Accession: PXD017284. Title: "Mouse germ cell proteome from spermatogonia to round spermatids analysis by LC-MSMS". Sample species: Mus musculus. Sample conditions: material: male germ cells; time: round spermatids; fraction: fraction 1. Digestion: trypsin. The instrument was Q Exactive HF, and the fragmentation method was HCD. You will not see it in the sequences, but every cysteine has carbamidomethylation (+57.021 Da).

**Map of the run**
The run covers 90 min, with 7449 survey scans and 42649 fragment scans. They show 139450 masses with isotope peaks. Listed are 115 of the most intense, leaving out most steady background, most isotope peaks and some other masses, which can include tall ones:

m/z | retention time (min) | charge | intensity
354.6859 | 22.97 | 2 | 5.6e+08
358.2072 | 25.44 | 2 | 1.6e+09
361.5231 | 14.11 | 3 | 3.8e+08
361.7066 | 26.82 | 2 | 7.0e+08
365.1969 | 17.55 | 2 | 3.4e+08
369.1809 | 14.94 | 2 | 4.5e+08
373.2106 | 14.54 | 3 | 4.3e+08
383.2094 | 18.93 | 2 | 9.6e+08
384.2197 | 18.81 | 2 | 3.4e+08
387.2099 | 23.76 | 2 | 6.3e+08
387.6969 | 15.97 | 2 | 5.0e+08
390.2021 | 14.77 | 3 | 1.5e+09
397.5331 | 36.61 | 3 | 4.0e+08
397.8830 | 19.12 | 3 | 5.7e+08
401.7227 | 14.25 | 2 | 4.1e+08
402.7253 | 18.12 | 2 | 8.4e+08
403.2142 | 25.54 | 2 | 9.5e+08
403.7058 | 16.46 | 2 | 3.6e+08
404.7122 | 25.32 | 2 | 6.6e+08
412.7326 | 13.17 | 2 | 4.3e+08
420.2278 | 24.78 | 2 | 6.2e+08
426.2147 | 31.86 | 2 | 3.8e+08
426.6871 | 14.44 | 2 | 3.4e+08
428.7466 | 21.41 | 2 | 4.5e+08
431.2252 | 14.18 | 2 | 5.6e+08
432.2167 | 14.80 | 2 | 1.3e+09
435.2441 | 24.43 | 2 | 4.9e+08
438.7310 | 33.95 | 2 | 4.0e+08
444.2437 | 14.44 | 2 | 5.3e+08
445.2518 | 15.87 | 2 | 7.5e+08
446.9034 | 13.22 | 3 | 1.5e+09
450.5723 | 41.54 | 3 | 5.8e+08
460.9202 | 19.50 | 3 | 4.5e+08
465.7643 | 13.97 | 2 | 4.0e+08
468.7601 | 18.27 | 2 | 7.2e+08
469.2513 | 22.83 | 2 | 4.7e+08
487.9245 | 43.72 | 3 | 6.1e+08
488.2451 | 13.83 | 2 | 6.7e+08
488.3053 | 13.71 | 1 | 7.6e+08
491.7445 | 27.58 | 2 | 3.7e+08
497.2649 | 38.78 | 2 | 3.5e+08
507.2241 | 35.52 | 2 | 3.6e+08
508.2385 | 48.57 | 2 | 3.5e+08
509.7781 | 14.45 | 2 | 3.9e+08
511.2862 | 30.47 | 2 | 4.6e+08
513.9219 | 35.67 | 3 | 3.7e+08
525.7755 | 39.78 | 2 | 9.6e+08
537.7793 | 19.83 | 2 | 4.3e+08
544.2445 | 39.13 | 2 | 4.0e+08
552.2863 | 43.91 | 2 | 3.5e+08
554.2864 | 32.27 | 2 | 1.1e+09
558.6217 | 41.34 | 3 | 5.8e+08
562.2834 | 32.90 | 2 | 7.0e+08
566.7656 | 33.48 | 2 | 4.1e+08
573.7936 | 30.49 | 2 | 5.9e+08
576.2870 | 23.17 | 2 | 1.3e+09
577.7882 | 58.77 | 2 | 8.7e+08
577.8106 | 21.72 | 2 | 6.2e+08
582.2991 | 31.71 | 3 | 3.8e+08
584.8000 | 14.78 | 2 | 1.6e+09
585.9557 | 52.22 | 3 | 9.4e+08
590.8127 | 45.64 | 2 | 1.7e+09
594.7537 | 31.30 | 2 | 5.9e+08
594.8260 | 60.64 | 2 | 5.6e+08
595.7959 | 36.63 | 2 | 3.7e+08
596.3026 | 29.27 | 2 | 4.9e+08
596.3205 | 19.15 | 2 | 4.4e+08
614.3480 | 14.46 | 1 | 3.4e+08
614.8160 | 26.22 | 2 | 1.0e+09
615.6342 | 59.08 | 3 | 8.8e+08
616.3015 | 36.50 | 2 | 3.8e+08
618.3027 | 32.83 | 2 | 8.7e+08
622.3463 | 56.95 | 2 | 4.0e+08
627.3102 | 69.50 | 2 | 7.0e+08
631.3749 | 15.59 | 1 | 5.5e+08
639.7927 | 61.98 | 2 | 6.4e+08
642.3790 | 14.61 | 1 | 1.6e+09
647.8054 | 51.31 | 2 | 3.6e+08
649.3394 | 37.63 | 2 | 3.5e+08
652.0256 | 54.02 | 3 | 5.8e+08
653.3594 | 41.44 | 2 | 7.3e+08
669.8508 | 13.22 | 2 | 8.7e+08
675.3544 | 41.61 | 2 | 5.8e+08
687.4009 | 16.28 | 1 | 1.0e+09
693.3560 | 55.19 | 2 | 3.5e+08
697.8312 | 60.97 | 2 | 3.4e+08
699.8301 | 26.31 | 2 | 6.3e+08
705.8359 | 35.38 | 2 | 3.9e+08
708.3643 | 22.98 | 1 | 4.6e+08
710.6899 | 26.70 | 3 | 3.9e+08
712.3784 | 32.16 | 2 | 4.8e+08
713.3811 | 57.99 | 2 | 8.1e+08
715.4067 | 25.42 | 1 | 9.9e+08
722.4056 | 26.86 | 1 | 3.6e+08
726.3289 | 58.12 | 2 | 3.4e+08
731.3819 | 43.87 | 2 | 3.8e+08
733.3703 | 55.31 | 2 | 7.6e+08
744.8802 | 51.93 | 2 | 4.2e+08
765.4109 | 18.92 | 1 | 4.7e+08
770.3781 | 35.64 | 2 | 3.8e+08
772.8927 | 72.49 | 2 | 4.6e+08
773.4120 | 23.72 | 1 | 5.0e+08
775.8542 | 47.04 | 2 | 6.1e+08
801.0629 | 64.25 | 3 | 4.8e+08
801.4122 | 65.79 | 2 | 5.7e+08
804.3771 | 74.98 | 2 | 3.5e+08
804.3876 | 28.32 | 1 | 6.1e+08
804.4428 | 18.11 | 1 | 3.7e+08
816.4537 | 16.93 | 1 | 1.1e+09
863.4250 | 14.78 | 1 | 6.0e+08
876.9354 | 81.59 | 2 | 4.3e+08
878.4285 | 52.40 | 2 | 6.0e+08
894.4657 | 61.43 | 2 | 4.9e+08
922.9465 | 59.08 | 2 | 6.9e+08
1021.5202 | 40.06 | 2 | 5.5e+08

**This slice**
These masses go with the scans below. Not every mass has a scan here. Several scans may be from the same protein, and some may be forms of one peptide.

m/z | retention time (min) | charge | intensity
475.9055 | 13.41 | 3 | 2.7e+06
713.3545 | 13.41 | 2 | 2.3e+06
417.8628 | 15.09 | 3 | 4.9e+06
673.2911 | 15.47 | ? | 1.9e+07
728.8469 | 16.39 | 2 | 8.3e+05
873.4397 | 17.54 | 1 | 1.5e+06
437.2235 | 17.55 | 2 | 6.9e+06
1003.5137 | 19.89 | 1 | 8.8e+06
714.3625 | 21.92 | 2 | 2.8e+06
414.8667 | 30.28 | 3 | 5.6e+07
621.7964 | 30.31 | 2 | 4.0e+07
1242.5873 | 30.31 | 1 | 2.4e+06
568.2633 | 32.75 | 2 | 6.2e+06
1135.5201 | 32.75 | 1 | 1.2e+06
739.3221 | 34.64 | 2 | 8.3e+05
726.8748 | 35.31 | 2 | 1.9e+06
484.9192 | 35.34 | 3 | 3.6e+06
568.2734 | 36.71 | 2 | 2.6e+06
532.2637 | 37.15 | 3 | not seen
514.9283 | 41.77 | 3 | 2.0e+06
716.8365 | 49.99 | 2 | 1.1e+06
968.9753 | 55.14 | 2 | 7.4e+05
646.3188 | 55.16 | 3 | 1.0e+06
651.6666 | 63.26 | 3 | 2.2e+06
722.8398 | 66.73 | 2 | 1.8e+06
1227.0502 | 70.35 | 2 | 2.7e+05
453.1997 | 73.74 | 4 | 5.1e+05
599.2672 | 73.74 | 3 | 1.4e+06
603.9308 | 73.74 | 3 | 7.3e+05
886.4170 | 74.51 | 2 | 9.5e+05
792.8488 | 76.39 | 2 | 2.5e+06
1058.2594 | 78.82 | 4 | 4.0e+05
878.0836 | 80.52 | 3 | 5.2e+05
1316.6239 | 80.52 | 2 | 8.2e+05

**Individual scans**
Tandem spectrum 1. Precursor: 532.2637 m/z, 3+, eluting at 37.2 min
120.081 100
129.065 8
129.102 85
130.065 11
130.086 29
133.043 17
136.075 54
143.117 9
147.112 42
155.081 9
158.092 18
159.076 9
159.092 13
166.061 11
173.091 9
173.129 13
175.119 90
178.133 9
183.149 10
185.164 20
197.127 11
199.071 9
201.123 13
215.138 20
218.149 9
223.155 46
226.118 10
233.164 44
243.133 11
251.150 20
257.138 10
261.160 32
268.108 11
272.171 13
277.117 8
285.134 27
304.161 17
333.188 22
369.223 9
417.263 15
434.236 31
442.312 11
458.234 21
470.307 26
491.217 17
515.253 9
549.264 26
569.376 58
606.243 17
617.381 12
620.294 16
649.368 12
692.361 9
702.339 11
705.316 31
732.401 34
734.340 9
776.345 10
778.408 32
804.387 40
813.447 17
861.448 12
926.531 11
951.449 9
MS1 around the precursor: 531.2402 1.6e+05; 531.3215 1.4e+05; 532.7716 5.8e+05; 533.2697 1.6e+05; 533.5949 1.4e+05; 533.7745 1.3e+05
Likeliest peptide: RITVFDENADTASR
Est. probability: 0.99
From: Mitotic checkpoint serine/threonine-protein kinase BUB1 beta (Bub1b, Q9Z1S0)
Fragment assignments:
imm(F) 120.081
y1+ 175.119
b6+ 732.401
y4+ 434.236
y5+ 549.264
b4+ 470.307
y3+ 333.188
y1-NH3+ 158.092
y6+ 620.294
b5+ 617.381
b7+ 861.448
a4+ 442.312
y7+ 734.340
b9-NH3++ 515.253

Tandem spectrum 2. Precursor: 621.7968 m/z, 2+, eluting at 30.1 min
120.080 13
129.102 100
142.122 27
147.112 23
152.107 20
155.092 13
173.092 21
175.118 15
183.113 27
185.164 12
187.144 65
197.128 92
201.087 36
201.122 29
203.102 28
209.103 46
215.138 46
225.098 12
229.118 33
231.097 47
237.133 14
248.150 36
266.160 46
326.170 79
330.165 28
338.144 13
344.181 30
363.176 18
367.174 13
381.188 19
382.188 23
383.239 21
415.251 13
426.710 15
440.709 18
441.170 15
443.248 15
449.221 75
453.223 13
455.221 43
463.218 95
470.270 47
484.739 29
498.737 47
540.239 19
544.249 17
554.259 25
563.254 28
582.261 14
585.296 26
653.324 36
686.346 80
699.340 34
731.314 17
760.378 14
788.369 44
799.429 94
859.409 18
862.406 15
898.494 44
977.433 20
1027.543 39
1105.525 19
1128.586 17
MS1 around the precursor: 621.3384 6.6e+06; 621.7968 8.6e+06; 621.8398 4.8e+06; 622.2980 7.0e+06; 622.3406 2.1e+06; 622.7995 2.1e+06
Likeliest peptide: HKDYPFHAEV
Est. probability: 0.99
From: Aldo-keto reductase family 1 member B1 (Akr1b1, P45376)
Fragment assignments:
b7++ 463.218
b8++ 498.737
b2+ 266.160
b6+ 788.369
y4+ 455.221
b2-H2O+ 248.150
y6+ 699.340
y2-H2O+ 229.118
b9++ 563.254
PFH internal 382.188
y8+ 977.433
b3+ 381.188
y9+ 1105.525
b3-H2O+ 363.176
b4+ 544.249
y7+ 862.406
PFHAE internal 582.261
a6+ 760.378
PFHA internal 453.223
HAE internal 338.144
imm(F) 120.080

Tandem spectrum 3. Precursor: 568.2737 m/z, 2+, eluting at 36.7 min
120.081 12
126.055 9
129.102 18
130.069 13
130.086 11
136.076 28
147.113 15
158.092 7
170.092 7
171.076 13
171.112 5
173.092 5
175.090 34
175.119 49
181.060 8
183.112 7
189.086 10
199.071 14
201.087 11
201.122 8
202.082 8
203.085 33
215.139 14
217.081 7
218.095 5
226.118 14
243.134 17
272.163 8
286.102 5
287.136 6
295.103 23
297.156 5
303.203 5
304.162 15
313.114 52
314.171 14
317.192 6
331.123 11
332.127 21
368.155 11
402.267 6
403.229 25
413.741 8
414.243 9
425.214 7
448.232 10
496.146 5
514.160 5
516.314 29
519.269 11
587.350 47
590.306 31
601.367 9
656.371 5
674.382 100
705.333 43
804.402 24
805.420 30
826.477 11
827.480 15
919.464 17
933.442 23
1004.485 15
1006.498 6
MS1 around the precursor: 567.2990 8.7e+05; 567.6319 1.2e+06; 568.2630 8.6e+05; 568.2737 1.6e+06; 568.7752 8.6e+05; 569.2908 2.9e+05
Likeliest peptide: ESNMSALVER
Est. probability: 0.99
From: Mitotic checkpoint serine/threonine-protein kinase BUB1 beta (Bub1b, Q9Z1S0)
Fragment assignments:
y6+ 674.382
b3-H2O+ 313.114
y1+ 175.119
y5+ 587.350
y7+ 805.420
y4+ 516.314
y3+ 403.229
y8+ 919.464
y2+ 304.162
b2-H2O+ 199.071
b3+ 331.123
a2+ 189.086
SN internal 202.082
b2+ 217.081
y1-NH3+ 158.092
y9+ 1006.498
y2-NH3+ 287.136
y6-H2O+ 656.371

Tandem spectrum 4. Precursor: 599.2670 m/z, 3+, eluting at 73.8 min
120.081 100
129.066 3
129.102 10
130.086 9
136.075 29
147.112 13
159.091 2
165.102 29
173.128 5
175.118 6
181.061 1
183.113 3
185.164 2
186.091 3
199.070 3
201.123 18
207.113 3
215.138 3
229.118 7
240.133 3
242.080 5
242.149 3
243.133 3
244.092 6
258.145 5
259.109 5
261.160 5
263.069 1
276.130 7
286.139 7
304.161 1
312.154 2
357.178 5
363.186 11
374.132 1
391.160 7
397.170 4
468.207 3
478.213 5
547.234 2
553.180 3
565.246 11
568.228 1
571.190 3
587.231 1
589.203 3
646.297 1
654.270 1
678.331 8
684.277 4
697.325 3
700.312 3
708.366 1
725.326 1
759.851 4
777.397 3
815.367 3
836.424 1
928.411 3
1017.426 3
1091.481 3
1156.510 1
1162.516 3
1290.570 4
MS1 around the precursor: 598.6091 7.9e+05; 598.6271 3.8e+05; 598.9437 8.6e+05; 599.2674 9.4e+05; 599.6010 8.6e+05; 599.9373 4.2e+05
Likeliest peptide: FQDLGAAYEVLSDSEK, carrying an aluminium ion in place of three protons (+23.958 Da) at an undetermined site
Est. probability: 0.90
From: DnaJ homolog subfamily B member 11 (Dnajb11, Q99KV1)
Fragment assignments:
imm(F) 120.081
imm(Y) 136.075
LS internal 201.123
y1+ 147.112
y3+ 363.186
y5+ 565.246
y1-H2O+ 129.102
y1-NH3+ 130.086
y6+ 678.331
DL internal 229.118
b3+ 391.160
DLG internal 286.139
QD internal 244.092
LS-CO internal 173.128
QDL internal 357.178
y4+ 478.213
y2-H2O+ 258.145
b2-NH3+ 259.109
y7+ 777.397
LS-H2O internal 183.113
GA internal 129.066
LGA internal 242.149
y9++ 547.234
b3-NH3+ 374.132

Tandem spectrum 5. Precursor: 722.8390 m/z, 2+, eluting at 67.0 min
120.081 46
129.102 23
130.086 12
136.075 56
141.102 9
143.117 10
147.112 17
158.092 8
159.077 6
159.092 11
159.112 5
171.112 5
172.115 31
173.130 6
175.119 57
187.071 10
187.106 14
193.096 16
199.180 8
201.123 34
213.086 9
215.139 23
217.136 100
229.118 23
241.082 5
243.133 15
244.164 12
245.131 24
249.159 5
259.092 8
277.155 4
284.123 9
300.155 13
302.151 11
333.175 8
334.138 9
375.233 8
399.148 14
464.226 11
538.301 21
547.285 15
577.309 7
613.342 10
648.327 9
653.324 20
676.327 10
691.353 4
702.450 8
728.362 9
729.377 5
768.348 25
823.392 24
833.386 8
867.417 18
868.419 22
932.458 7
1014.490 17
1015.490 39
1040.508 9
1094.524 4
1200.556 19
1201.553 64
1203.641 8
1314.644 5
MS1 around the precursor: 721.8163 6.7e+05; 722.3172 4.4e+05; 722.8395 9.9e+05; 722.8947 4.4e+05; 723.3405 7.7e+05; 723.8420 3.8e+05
Likeliest peptide: MLGEFVDDYTVR
Est. probability: 0.99
From: 26S proteasome non-ATPase regulatory subunit 14 (Psmd14, O35593)
Fragment assignments:
a2+ 217.136
y1+ 175.119
imm(Y) 136.075
imm(F) 120.081
TV internal 201.123
y6+ 768.348
b2+ 245.131
y4+ 538.301
y5+ 653.324
y10+ 1200.556
y7+ 867.417
y8+ 1014.490
LGE internal 300.155
b3+ 302.151
LG-CO internal 143.117
GE internal 187.071
GEF internal 334.138
y1-NH3+ 158.092
y3+ 375.233
GE-CO internal 159.077
LG internal 171.112

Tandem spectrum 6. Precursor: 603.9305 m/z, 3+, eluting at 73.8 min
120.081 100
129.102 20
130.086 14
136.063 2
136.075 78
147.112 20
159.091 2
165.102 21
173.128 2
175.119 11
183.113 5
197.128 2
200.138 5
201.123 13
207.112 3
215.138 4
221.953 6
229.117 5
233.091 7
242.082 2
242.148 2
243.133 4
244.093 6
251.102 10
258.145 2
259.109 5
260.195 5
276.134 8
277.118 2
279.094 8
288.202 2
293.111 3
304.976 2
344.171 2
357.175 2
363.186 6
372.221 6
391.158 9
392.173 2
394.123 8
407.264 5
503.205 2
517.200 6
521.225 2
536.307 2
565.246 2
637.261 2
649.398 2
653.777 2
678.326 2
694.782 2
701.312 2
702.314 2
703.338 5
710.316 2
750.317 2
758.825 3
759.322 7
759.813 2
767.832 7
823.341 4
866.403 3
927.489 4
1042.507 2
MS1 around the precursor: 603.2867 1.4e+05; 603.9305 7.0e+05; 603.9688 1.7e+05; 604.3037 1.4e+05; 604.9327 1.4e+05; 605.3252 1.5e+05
Against scan 4, the neutral mass is about 13.99 Da heavier. Recurring here: that scan's b3+, y1+, y3+, y5+ and y6+.
Likeliest peptide: FQDLGAAYEVLSDSEK, carrying a calcium ion in place of two protons (+37.947 Da) at an undetermined site
Est. probability: 0.90
From: DnaJ homolog subfamily B member 11 (Dnajb11, Q99KV1)
Fragment assignments:
imm(F) 120.081
imm(Y) 136.075
y1-H2O+ 129.102
y1+ 147.112
y1-NH3+ 130.086
LS internal 201.123
b3+ 391.158
b2+ 276.134
y14-NH3++ 759.322
y14++ 767.832
y3+ 363.186
QD internal 244.093
DL internal 229.117
b7+ 703.338
b2-NH3+ 259.109
LS-H2O internal 183.113
y15-NH3++ 823.341
b8+ 866.403
y14-H2O++ 758.825
y13++ 710.316
y5+ 565.246
y2-H2O+ 258.145
QDL internal 357.175
LGA internal 242.148
LS-CO internal 173.128
y12++ 653.777
y6+ 678.326
y13-H2O++ 701.312

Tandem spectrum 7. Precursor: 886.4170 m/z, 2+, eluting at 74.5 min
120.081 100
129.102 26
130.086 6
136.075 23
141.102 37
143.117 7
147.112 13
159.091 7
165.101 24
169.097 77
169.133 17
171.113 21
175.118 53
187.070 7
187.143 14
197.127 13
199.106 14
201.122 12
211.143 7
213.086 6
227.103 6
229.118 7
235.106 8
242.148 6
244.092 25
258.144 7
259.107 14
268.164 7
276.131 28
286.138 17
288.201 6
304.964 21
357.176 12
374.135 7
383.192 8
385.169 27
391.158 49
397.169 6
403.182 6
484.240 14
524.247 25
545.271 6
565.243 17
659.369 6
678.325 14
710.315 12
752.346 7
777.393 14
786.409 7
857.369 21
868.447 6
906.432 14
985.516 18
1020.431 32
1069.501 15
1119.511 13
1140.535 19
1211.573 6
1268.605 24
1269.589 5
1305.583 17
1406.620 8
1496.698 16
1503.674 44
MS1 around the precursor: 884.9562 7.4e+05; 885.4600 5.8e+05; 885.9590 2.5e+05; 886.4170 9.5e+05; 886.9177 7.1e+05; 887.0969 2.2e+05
Against scan 4, this peptide measures about 23.96 Da lighter. The peaks in common include scan 4's b3+, y1+, y5+, y6+ and y7+.
Likeliest peptide: FQDLGAAYEVLSDSEK
Est. probability: 0.99
From: DnaJ homolog subfamily B member 11 (Dnajb11, Q99KV1)
Fragment assignments:
imm(F) 120.081
b3+ 391.158
b2+ 276.131
y1-H2O+ 129.102
y12+ 1268.605
imm(Y) 136.075
y10+ 1140.535
DLG internal 286.138
y5+ 565.243
y9+ 1069.501
y7+ 777.393
y6+ 678.325
y8+ 906.432
b2-NH3+ 259.107
y1+ 147.112
QDL internal 357.176
y2-H2O+ 258.144
b3-NH3+ 374.135
y11+ 1211.573
LGA internal 242.148
y1-NH3+ 130.086
LSDS internal 403.182

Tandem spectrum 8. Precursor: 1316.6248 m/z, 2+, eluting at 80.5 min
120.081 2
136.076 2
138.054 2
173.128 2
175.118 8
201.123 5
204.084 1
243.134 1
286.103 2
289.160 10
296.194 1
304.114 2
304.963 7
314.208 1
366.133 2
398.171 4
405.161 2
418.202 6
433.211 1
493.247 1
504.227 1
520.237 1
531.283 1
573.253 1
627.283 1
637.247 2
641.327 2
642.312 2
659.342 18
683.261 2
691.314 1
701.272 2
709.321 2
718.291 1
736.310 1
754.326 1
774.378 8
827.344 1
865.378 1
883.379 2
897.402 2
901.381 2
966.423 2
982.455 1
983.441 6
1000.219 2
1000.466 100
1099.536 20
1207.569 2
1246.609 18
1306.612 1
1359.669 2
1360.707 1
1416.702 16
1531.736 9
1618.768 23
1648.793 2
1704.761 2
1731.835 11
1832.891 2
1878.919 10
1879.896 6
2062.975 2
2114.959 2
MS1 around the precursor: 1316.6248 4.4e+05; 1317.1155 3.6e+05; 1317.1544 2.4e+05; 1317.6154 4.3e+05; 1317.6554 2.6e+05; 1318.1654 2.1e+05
Likeliest peptide: VTSTDSYFLSDGLFVPEDQLENR
Est. probability: 0.99
From: UPF0489 protein C5orf22 homolog (Q8BGC1)
Fragment assignments:
y8+ 1000.466
y14+ 1618.768
y9+ 1099.536
y5+ 659.342
y10+ 1246.609
y12+ 1416.702
y15+ 1731.835
y2+ 289.160
y16+ 1878.919
y13+ 1531.736
y1+ 175.118
y6+ 774.378
y8-NH3+ 983.441
y3+ 418.202
b2+ 201.123
SYF internal 398.171
imm(F) 120.081
a2+ 173.128
y11+ 1359.669
b8+ 901.381
y5-NH3+ 642.312
b8-H2O+ 883.379
TSTD internal 405.161
imm(Y) 136.076
y5-H2O+ 641.327
STD-H2O internal 286.103
STD internal 304.114
y21-H2O++ 1207.569
y4+ 531.283
b5+ 504.227
b7-H2O+ 736.310
b6-H2O+ 573.253
y8-H2O+ 982.455
LE internal 243.134
b7+ 754.326

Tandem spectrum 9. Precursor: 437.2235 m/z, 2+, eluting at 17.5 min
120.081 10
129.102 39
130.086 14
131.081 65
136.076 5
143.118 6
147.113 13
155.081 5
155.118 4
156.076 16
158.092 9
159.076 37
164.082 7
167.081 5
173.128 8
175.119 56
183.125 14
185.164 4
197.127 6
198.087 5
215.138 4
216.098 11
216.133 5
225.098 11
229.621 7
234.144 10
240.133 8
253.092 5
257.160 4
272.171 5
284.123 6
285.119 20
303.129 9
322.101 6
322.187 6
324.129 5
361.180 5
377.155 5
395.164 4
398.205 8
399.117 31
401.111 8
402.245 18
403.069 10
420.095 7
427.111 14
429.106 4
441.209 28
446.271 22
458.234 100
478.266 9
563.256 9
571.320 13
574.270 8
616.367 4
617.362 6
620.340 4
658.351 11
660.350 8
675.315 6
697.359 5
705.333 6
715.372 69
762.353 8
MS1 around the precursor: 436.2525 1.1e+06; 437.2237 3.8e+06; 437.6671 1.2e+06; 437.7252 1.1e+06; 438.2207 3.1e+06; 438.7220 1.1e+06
Likeliest peptide: SAGSIPGER
Est. probability: 0.99
From: Transcription factor p65 (Rela, Q04207) (or a close relative)
Fragment assignments:
y4+ 458.234
y7+ 715.372
a2+ 131.081
y1+ 175.119
b2+ 159.076
y4-NH3+ 441.209
b4-H2O+ 285.119
y5+ 571.320
b3+ 216.098
y6+ 658.351
b4+ 303.129
y1-NH3+ 158.092
b5-H2O+ 398.205
y4++ 229.621
PGE internal 284.123
PG internal 155.081
y3+ 361.180
y7-H2O+ 697.359
b3-H2O+ 198.087

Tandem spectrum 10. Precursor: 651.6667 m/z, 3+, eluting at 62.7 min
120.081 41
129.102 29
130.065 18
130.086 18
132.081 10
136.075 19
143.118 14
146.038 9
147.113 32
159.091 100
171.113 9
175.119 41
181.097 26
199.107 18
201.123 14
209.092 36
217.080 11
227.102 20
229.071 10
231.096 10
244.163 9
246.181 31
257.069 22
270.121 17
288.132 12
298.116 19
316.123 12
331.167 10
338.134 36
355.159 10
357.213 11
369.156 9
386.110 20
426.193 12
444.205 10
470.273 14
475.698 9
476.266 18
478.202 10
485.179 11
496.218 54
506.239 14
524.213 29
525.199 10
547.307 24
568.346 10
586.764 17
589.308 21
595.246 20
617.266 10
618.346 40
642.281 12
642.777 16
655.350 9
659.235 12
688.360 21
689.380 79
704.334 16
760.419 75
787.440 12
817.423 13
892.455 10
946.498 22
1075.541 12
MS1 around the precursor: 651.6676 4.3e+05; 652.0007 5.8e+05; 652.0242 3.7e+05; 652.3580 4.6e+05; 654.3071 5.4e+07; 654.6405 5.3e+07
Likeliest peptide: KPDSNLPEDGLVDVVEAR
Est. probability: 0.60
From: UPF0489 protein C5orf22 homolog (Q8BGC1), if the peptide is right
Fragment assignments:
y1+ 175.119
y6+ 688.360
y9-H2O++ 470.273
y7+ 787.440
b6+ 655.350

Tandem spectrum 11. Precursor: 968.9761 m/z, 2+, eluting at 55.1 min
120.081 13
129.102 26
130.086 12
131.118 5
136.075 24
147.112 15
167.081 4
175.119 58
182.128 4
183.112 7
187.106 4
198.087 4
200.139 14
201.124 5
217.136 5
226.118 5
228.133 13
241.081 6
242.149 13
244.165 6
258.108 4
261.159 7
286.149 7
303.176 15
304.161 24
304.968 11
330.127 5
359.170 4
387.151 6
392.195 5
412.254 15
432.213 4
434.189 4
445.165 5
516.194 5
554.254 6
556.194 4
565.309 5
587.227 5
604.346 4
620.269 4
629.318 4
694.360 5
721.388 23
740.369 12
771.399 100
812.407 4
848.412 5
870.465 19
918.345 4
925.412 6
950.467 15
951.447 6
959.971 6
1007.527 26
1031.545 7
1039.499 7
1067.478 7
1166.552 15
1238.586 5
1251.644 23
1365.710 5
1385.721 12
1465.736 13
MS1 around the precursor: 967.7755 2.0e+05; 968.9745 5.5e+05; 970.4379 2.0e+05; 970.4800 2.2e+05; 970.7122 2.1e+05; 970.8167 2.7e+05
Likeliest peptide: IQTN[+0.9840]NNPFHVPIEEQR
Est. probability: 0.90
Runners-up: IQTNN[+0.9840]NPFHVPIEEQR 0.10
From: Transcription factor p65 (Rela, Q04207)
Fragment assignments for the leading candidate:
y6+ 771.399
y1+ 175.119
y8+ 1007.527
y10+ 1251.644
y7+ 870.465
b10+ 1166.552
y2+ 303.176
b2+ 242.149
imm(F) 120.081
y12++ 740.369
y2-NH3+ 286.149
a9+ 1039.499
b9+ 1067.478
p-H2O++ 959.971
b5-H2O+ 554.254
EEQ internal 387.151
y14++ 848.412
TN[+0.9840]NN internal 445.165
NPF internal 359.170
EQ internal 258.108
y3+ 432.213

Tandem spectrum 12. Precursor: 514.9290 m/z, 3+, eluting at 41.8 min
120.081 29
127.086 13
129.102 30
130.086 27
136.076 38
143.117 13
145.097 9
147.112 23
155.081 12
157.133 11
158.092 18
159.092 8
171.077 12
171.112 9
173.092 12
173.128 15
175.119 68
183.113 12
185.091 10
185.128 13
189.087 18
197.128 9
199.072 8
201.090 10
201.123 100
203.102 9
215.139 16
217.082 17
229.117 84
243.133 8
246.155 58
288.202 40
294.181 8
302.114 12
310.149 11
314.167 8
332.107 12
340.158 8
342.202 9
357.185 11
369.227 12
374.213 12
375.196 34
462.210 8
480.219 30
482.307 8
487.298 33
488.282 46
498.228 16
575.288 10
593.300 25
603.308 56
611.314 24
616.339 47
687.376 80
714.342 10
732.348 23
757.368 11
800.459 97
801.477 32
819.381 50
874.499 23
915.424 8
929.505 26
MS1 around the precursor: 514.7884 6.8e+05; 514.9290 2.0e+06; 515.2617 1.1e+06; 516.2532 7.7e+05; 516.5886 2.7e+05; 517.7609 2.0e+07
Likeliest peptide: ATHSTLLSEDLEAR
Est. probability: 0.99
From: Coiled-coil domain-containing protein 62 (Ccdc62, E9PVD1)
Fragment assignments:
y1+ 175.119
y2+ 246.155
y5+ 603.308
y7+ 819.381
y4+ 488.282
y3+ 375.196
b5-H2O+ 480.219
b6-H2O+ 593.300
b6+ 611.314
y6+ 732.348
y1-NH3+ 158.092
b5+ 498.228
b2+ 173.092
SED internal 332.107
b2-H2O+ 155.081
b3+ 310.149
y3-H2O+ 357.185
y6-H2O+ 714.342
a2+ 145.097
LEA internal 314.167
Another precursor seems to contribute: VELAELQAR/2 at m/z 514.79, with b2+ 229.117, b3+ 342.202, y3+ 374.213, y4+ 487.298, y5+ 616.339, y6+ 687.376, y7+ 800.459, y8+ 929.505

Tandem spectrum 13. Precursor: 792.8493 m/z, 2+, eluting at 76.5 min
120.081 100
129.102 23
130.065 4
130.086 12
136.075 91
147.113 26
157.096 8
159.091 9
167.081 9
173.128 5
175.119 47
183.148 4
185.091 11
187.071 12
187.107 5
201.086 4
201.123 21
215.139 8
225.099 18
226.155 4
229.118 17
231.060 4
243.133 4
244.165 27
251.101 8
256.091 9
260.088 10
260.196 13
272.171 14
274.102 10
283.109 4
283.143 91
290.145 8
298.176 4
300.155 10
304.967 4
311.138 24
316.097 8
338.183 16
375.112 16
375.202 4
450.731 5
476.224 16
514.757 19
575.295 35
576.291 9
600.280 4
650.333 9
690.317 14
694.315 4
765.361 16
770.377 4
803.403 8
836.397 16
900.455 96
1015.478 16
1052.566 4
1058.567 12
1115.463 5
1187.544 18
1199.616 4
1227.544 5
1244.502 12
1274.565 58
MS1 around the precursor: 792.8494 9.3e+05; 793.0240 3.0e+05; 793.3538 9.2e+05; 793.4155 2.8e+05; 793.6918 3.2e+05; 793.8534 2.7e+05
Likeliest peptide: FYSGDDPLDVWDR
Est. probability: 0.99
From: Mitotic checkpoint serine/threonine-protein kinase BUB1 beta (Bub1b, Q9Z1S0)
Fragment assignments:
imm(F) 120.081
y7+ 900.455
imm(Y) 136.075
a2+ 283.143
y11+ 1274.565
y1+ 175.119
y4+ 575.295
b2+ 311.138
LD-CO internal 201.123
LD internal 229.118
y3+ 476.224
SGDD internal 375.112
y8+ 1015.478
y5+ 690.317
SGD internal 260.088
imm(W) 159.091
y2+ 290.145
y6+ 803.403
YS internal 251.101
y7++ 450.731
DD internal 231.060

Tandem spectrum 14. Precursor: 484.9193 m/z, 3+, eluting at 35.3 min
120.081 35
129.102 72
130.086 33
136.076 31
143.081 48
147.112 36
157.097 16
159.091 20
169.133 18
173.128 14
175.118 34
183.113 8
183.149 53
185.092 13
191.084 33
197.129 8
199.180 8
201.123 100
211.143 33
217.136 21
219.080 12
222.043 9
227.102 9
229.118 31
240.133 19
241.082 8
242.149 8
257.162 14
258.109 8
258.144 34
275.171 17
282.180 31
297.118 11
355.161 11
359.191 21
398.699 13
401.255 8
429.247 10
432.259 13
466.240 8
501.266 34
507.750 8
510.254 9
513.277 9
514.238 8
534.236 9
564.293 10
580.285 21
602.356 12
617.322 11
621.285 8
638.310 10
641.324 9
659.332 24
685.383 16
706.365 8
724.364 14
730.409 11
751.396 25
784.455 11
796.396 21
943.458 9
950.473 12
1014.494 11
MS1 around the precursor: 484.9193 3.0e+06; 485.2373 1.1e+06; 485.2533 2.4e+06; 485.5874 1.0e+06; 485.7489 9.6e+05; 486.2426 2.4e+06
Likeliest peptide: VEPLAFHGTPEQK
Est. probability: 0.99
From: Beta-hexosaminidase subunit alpha (Hexa, P29416)
Fragment assignments:
a2+ 201.123
y1-H2O+ 129.102
y1+ 147.112
imm(F) 120.081
y4+ 501.266
y2-NH3+ 258.144
y1-NH3+ 130.086
PLA internal 282.180
b2+ 229.118
y6+ 659.332
y7+ 796.396
y2+ 275.171
y2-H2O+ 257.162
y7++ 398.699
y9+ 1014.494
PEQ internal 355.161
PLAF internal 429.247
y10++ 564.293
y8+ 943.458
y6-H2O+ 641.324
y9++ 507.750

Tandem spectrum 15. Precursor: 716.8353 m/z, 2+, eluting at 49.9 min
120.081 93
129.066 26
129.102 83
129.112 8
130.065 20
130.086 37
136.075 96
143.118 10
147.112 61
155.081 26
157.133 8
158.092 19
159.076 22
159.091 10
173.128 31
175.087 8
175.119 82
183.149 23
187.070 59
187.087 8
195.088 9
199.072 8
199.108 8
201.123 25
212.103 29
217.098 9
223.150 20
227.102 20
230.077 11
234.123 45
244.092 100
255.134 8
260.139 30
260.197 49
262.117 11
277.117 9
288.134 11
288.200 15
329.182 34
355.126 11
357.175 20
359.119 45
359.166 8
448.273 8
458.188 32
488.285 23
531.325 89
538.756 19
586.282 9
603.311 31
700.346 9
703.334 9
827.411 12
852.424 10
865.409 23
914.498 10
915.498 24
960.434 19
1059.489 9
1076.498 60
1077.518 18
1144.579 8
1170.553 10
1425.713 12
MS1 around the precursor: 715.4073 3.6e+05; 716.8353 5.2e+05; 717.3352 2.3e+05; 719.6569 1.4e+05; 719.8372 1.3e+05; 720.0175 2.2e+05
Likeliest peptide: GEGLPNFDN[+0.9840]NNIK
Est. probability: 0.75
Runners-up: GEGLPNFDNNN[+0.9840]IK 0.20
From: DnaJ homolog subfamily B member 11 (Dnajb11, Q99KV1)
Fragment assignments for the leading candidate:
b3+ 244.092
imm(F) 120.081
y1-H2O+ 129.102
y1+ 147.112
y9+ 1076.498
b2+ 187.070
y2+ 260.197
y1-NH3+ 130.086
a4+ 329.182
y5+ 603.311
y7+ 865.409
y4+ 488.285
a2+ 159.076
b4+ 357.175
y9++ 538.756
y9-NH3+ 1059.489
y5-NH3+ 586.282

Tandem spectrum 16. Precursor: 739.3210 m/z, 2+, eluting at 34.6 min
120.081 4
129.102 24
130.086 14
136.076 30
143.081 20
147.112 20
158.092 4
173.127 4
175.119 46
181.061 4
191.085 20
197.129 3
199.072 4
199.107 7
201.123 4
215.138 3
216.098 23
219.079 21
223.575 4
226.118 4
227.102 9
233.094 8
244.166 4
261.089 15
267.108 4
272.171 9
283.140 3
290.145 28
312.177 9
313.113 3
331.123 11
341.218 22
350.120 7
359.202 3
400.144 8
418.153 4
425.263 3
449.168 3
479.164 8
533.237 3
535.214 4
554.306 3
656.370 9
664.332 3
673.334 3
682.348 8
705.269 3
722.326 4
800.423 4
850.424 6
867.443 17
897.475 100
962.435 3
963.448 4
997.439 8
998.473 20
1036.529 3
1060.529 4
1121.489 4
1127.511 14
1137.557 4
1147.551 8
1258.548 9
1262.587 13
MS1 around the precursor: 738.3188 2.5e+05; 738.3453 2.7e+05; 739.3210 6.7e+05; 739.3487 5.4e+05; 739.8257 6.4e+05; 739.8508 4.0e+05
Likeliest peptide: SMMEMQGQELHR isolated at M+1
Est. probability: 0.99
From: Coiled-coil domain-containing protein 88B (Ccdc88b, Q4QRL3)
Fragment assignments:
y1+ 175.119
b2+ 219.079
y8+ 998.473
a2+ 191.085
y7+ 867.443
y9+ 1127.511
y10+ 1258.548
y2+ 312.177
b4+ 479.164
b3+ 350.120
y7-NH3+ 850.424
y1-NH3+ 158.092
y4+ 554.306
y3+ 425.263

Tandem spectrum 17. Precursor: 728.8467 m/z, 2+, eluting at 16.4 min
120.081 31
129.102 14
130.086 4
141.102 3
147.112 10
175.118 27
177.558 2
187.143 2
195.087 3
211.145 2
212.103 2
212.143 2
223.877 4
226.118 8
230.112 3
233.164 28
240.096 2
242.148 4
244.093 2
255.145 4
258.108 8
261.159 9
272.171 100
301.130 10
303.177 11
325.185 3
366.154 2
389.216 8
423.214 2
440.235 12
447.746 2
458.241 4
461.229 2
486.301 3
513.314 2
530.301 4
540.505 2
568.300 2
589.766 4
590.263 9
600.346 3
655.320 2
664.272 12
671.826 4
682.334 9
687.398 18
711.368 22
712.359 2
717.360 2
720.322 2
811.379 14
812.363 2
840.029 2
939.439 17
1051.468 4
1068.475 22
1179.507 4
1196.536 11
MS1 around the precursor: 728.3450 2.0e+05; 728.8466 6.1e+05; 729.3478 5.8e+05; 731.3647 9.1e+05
Likeliest peptide: FLQEQENQHQR
Est. probability: 0.99
From: Coiled-coil domain-containing protein 88B (Ccdc88b, Q4QRL3)
Fragment assignments:
imm(F) 120.081
a2+ 233.164
y1+ 175.118
y8+ 1068.475
y7+ 939.439
y6+ 811.379
y3+ 440.235
y2+ 303.177
y9+ 1196.536
y5+ 682.334
y9-NH3++ 590.263
b2+ 261.159
QE internal 258.108
b3+ 389.216
y9-NH3+ 1179.507
y9-H2O++ 589.766
LQ internal 242.148
QE-CO internal 230.112
y4+ 568.300
y10++ 655.320
EN internal 244.093
QE-H2O internal 240.096

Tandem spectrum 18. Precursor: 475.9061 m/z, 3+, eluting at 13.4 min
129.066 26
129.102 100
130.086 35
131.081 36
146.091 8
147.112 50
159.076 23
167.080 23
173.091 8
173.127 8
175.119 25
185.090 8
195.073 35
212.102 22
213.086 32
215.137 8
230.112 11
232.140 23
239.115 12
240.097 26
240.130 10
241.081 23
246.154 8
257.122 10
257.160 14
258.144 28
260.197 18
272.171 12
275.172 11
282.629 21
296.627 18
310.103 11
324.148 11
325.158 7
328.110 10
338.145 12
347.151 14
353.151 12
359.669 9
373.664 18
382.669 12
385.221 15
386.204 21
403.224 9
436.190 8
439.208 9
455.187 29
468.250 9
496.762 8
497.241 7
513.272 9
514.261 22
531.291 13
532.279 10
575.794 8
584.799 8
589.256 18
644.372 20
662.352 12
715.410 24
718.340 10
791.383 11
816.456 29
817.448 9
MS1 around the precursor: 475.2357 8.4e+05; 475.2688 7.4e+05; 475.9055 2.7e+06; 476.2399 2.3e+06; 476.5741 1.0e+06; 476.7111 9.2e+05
Likeliest peptide: QESAGHTALQQQK
Est. probability: 0.99
From: Mitotic checkpoint serine/threonine-protein kinase BUB1 beta (Bub1b, Q9Z1S0)
Fragment assignments:
y1-H2O+ 129.102
y1+ 147.112
SA-CO internal 131.081
y1-NH3+ 130.086
b5-H2O+ 455.187
y7+ 816.456
y2-NH3+ 258.144
b2-H2O+ 240.097
AG internal 129.066
y6+ 715.410
SA internal 159.076
b2-NH3+ 241.081
y4-NH3+ 514.261
y3-NH3+ 386.204
y5+ 644.372
b6-H2O++ 296.627
y3-H2O+ 385.221
b7-H2O++ 347.151
y2-H2O+ 257.160
y4+ 531.291
HT internal 239.115
b8-H2O++ 382.669
y2+ 275.172
a2+ 230.112
b3-NH3+ 328.110
y10-H2O++ 532.279
QQ internal 257.122
y3+ 403.224
y8-H2O++ 468.250
b9-H2O++ 439.208
y11-H2O++ 575.794
TA internal 173.091
y9-H2O++ 496.762
y11++ 584.799

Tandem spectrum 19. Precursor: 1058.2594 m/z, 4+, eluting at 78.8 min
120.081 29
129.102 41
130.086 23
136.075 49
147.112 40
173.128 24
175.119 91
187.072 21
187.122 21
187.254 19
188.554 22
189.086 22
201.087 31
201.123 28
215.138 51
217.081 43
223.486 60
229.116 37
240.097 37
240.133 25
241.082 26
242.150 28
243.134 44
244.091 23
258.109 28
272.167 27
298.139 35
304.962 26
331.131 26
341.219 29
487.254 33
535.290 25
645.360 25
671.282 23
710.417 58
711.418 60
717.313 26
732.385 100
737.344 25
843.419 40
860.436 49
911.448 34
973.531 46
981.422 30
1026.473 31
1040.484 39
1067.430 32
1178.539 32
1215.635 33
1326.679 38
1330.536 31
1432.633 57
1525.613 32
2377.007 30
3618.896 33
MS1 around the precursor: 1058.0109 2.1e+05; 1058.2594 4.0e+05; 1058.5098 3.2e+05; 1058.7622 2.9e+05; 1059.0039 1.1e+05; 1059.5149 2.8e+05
Likeliest peptide: SELEEQLQSLQSDREQEQCQLQAQQELLQSLQQEK isolated at M+1
Est. probability: 0.60
From: Coiled-coil domain-containing protein 157 (Ccdc157, Q5SPX1), if the peptide is right
Fragment assignments:
y6+ 732.385
y7+ 860.436
y8+ 973.531
b2+ 217.081
y1-H2O+ 129.102
y7-NH3+ 843.419
y1+ 147.112
y11-NH3+ 1326.679
y10+ 1215.635
b9-H2O+ 1026.473
y5+ 645.360
y9-NH3++ 535.290
y1-NH3+ 130.086
a2+ 189.086

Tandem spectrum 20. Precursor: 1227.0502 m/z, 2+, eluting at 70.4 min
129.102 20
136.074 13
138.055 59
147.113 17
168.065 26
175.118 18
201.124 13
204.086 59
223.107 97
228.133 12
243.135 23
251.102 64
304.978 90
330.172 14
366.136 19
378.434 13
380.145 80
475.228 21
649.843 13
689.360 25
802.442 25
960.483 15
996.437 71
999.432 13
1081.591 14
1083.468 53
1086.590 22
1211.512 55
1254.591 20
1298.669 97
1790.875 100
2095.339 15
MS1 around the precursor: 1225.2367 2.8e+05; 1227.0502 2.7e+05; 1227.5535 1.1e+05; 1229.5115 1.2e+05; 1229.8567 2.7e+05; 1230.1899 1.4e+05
Likeliest peptide: LELTNDGAEDAIQSPWCSQYR
Est. probability: 0.90
From: Mitotic checkpoint serine/threonine-protein kinase BUB1 beta (Bub1b, Q9Z1S0)
Fragment assignments:
y7+ 996.437
y9+ 1211.512
y8+ 1083.468
b2+ 243.135
y1+ 175.118
imm(Y) 136.074

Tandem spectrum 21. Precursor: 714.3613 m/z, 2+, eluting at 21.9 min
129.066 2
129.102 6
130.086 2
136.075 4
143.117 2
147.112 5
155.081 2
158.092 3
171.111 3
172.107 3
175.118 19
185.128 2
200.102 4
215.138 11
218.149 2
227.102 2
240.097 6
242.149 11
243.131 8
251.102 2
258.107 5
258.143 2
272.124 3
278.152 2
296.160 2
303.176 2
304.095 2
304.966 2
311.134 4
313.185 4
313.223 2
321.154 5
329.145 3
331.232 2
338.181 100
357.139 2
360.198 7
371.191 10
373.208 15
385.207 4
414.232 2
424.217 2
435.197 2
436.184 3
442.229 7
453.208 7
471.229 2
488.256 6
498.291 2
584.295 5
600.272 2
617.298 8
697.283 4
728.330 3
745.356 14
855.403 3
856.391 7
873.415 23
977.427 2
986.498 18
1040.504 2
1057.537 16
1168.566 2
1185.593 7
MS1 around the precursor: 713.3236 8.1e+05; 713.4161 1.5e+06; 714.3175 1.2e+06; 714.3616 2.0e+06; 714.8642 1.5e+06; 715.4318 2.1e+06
Likeliest peptide: LEQALQQEQGQR
Est. probability: 0.99
From: Coiled-coil domain-containing protein 157 (Ccdc157, Q5SPX1)
Fragment assignments:
y7+ 873.415
y1+ 175.118
y8+ 986.498
y9+ 1057.537
y6+ 745.356
a2+ 215.138
LQ internal 242.149
b3+ 371.191
b2+ 243.131
y5+ 617.298
y3+ 360.198
b4+ 442.229
y10+ 1185.593
y7-NH3+ 856.391
y4+ 488.256
EQ-H2O internal 240.097
y10-H2O++ 584.295
EQ internal 258.107
QAL internal 313.185
QA internal 200.102
EQA-H2O internal 311.134
y6-NH3+ 728.330
y1-NH3+ 158.092
EQA internal 329.145
QA-CO internal 172.107
y7-H2O+ 855.403
b4-H2O+ 424.217
y10-NH3+ 1168.566
y9-NH3+ 1040.504
y2+ 303.176
y4-NH3+ 471.229
a4+ 414.232
y5-NH3+ 600.272
AL internal 185.128

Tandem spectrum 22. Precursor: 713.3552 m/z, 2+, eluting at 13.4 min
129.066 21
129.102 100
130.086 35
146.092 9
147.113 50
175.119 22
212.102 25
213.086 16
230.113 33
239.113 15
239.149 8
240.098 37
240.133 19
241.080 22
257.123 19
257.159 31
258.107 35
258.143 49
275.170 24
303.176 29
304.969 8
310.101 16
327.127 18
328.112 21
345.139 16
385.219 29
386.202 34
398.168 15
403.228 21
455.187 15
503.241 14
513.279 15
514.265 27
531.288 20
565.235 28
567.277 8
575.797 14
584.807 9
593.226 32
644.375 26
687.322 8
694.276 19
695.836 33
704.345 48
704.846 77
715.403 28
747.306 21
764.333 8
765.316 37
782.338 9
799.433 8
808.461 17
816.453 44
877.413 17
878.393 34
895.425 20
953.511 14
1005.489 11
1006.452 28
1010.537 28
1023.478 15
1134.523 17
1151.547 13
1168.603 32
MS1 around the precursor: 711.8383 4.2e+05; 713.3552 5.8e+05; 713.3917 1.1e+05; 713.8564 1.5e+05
The same neutral mass as scan 18, at another charge and at about the same time. Shared peaks include that scan's y1+, y2+, y3+, y4+, y5+, y6+, y7+ and y11++.
Likeliest peptide: QESAGHTALQQQK
Est. probability: 0.99
From: Mitotic checkpoint serine/threonine-protein kinase BUB1 beta (Bub1b, Q9Z1S0)
Fragment assignments:
y1-H2O+ 129.102
p-NH3++ 704.846
y1+ 147.113
y2-NH3+ 258.143
p-H2O++ 704.345
y7+ 816.453
b2-H2O+ 240.098
b8-NH3+ 765.316
y1-NH3+ 130.086
b2+ 258.107
b9-NH3+ 878.393
y3-NH3+ 386.202
a2+ 230.113
b6-NH3+ 593.226
y11+ 1168.603
y2-H2O+ 257.159
y3-H2O+ 385.219
y6+ 715.403
y9+ 1010.537
b10-NH3+ 1006.452
y4-NH3+ 514.265
y5+ 644.375
y2+ 275.170
b2-NH3+ 241.080
AG internal 129.066
y3+ 403.228
b3-NH3+ 328.112
y4+ 531.288
b9+ 895.425
b7-NH3+ 694.276
QQ internal 257.123
b3-H2O+ 327.127
b9-H2O+ 877.413
b11-NH3+ 1134.523
b3+ 345.139
b10+ 1023.478
y4-H2O+ 513.279
HT internal 239.113
b5-H2O+ 455.187
b4-H2O+ 398.168
y8+ 953.511
y11-H2O++ 575.797
b10-H2O++ 503.241
b11+ 1151.547
y11++ 584.807
b8+ 782.338
b11-H2O++ 567.277
b8-H2O+ 764.333
y7-NH3+ 799.433

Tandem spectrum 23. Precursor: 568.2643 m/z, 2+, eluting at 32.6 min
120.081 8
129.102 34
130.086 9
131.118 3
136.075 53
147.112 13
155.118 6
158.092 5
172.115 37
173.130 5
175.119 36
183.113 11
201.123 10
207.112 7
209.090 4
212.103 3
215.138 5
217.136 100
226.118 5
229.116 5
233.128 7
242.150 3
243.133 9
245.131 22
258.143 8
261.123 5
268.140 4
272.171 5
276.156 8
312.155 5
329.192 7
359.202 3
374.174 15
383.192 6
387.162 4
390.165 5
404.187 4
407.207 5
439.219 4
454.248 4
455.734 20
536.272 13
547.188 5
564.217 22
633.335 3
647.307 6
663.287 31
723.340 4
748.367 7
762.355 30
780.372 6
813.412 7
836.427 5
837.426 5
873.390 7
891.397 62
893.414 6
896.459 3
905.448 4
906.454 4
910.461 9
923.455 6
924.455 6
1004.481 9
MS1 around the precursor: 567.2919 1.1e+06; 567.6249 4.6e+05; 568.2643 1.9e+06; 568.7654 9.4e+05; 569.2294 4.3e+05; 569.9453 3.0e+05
Likeliest peptide: MIEVVCNDR
Est. probability: 0.99
From: Ubiquitin-like protein 5 (Ubl5, Q9EPV8)
Fragment assignments:
a2+ 217.136
y7+ 891.397
y1+ 175.119
y5+ 663.287
y6+ 762.355
y4+ 564.217
b2+ 245.131
b3+ 374.174
EV-CO internal 201.123
y8+ 1004.481
IE internal 243.133
y7-H2O+ 873.390
IE-CO internal 215.138
y4-NH3+ 547.188
y1-NH3+ 158.092
EV internal 229.116
y3+ 404.187
y3-NH3+ 387.162

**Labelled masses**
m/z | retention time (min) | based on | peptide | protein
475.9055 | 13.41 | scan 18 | QESAGHTALQQQK | Bub1b
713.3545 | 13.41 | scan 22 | QESAGHTALQQQK | Bub1b
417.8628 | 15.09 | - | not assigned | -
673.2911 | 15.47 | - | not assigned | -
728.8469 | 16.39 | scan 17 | FLQEQENQHQR | Ccdc88b
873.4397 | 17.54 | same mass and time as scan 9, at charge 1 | SAGSIPGER | Rela (or a close relative)
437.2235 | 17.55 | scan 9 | SAGSIPGER | Rela (or a close relative)
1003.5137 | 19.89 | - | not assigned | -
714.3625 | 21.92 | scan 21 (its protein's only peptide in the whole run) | LEQALQQEQGQR | Ccdc157 (rests on one peptide)
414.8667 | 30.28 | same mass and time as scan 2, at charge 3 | HKDYPFHAEV | Akr1b1
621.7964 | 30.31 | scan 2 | HKDYPFHAEV | Akr1b1
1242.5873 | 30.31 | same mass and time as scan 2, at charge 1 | HKDYPFHAEV | Akr1b1
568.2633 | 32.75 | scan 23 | MIEVVCNDR | Ubl5
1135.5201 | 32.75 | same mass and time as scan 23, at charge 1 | MIEVVCNDR | Ubl5
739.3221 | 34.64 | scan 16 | SMMEMQGQELHR isolated at M+1 | Ccdc88b
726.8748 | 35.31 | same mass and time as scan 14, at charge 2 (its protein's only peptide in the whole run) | VEPLAFHGTPEQK | Hexa (rests on one peptide)
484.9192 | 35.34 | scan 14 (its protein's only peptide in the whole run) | VEPLAFHGTPEQK | Hexa (rests on one peptide)
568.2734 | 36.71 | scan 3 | ESNMSALVER | Bub1b
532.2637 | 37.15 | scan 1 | RITVFDENADTASR | Bub1b
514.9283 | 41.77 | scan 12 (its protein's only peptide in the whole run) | ATHSTLLSEDLEAR | Ccdc62 (rests on one peptide)
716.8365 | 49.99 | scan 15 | GEGLPNFDN[+0.9840]NNIK (site uncertain) | Dnajb11
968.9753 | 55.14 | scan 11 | IQTN[+0.9840]NNPFHVPIEEQR (site uncertain) | Rela
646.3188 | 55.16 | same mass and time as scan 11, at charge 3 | IQTN[+0.9840]NNPFHVPIEEQR (site uncertain) | Rela
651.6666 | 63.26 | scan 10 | KPDSNLPEDGLVDVVEAR (uncertain) | UPF0489 protein C5orf22 homolog (Q8BGC1), if the peptide is right
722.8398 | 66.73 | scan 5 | MLGEFVDDYTVR | Psmd14
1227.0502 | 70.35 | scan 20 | LELTNDGAEDAIQSPWCSQYR | Bub1b
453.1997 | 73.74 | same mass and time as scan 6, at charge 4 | FQDLGAAYEVLSDSEK and a calcium ion in place of two protons (+37.947 Da), position not fixed by the fragments | Dnajb11
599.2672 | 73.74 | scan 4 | FQDLGAAYEVLSDSEK plus an aluminium ion in place of three protons (+23.958 Da), site not determined | Dnajb11
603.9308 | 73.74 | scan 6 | FQDLGAAYEVLSDSEK, carrying a calcium ion in place of two protons (+37.947 Da) at an undetermined site | Dnajb11
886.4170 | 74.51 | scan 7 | FQDLGAAYEVLSDSEK | Dnajb11
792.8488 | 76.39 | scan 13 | FYSGDDPLDVWDR | Bub1b
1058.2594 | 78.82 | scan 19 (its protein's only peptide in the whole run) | SELEEQLQSLQSDREQEQCQLQAQQELLQSLQQEK isolated at M+1 (uncertain) | Ccdc157, if the peptide is right (rests on one peptide)
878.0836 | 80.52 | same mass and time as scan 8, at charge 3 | VTSTDSYFLSDGLFVPEDQLENR | UPF0489 protein C5orf22 homolog (Q8BGC1)
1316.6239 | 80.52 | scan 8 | VTSTDSYFLSDGLFVPEDQLENR | UPF0489 protein C5orf22 homolog (Q8BGC1)

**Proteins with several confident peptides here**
- Scans 1, 3, 13, 18, 20 and 22: 5 peptides of Mitotic checkpoint serine/threonine-protein kinase BUB1 beta (Bub1b, Q9Z1S0). These scans cover residues 41-53, 62-74, 89-98, 264-277 and 696-716 of its 1052 residues.
- Scans 4, 6, 7 and 15: 2 peptides of DnaJ homolog subfamily B member 11 (Dnajb11, Q99KV1). These scans cover residues 67-82 and 303-315 of its 358 residues.
- Scans 9 and 11: 2 peptides of Transcription factor p65 (Rela, Q04207). These scans cover residues 42-50 and 134-149 of its 549 residues. 1 of the peptides could also come from a close relative.
- Scans 16 and 17: 2 peptides of Coiled-coil domain-containing protein 88B (Ccdc88b, Q4QRL3). These scans cover residues 910-920 and 1042-1053 of its 1481 residues.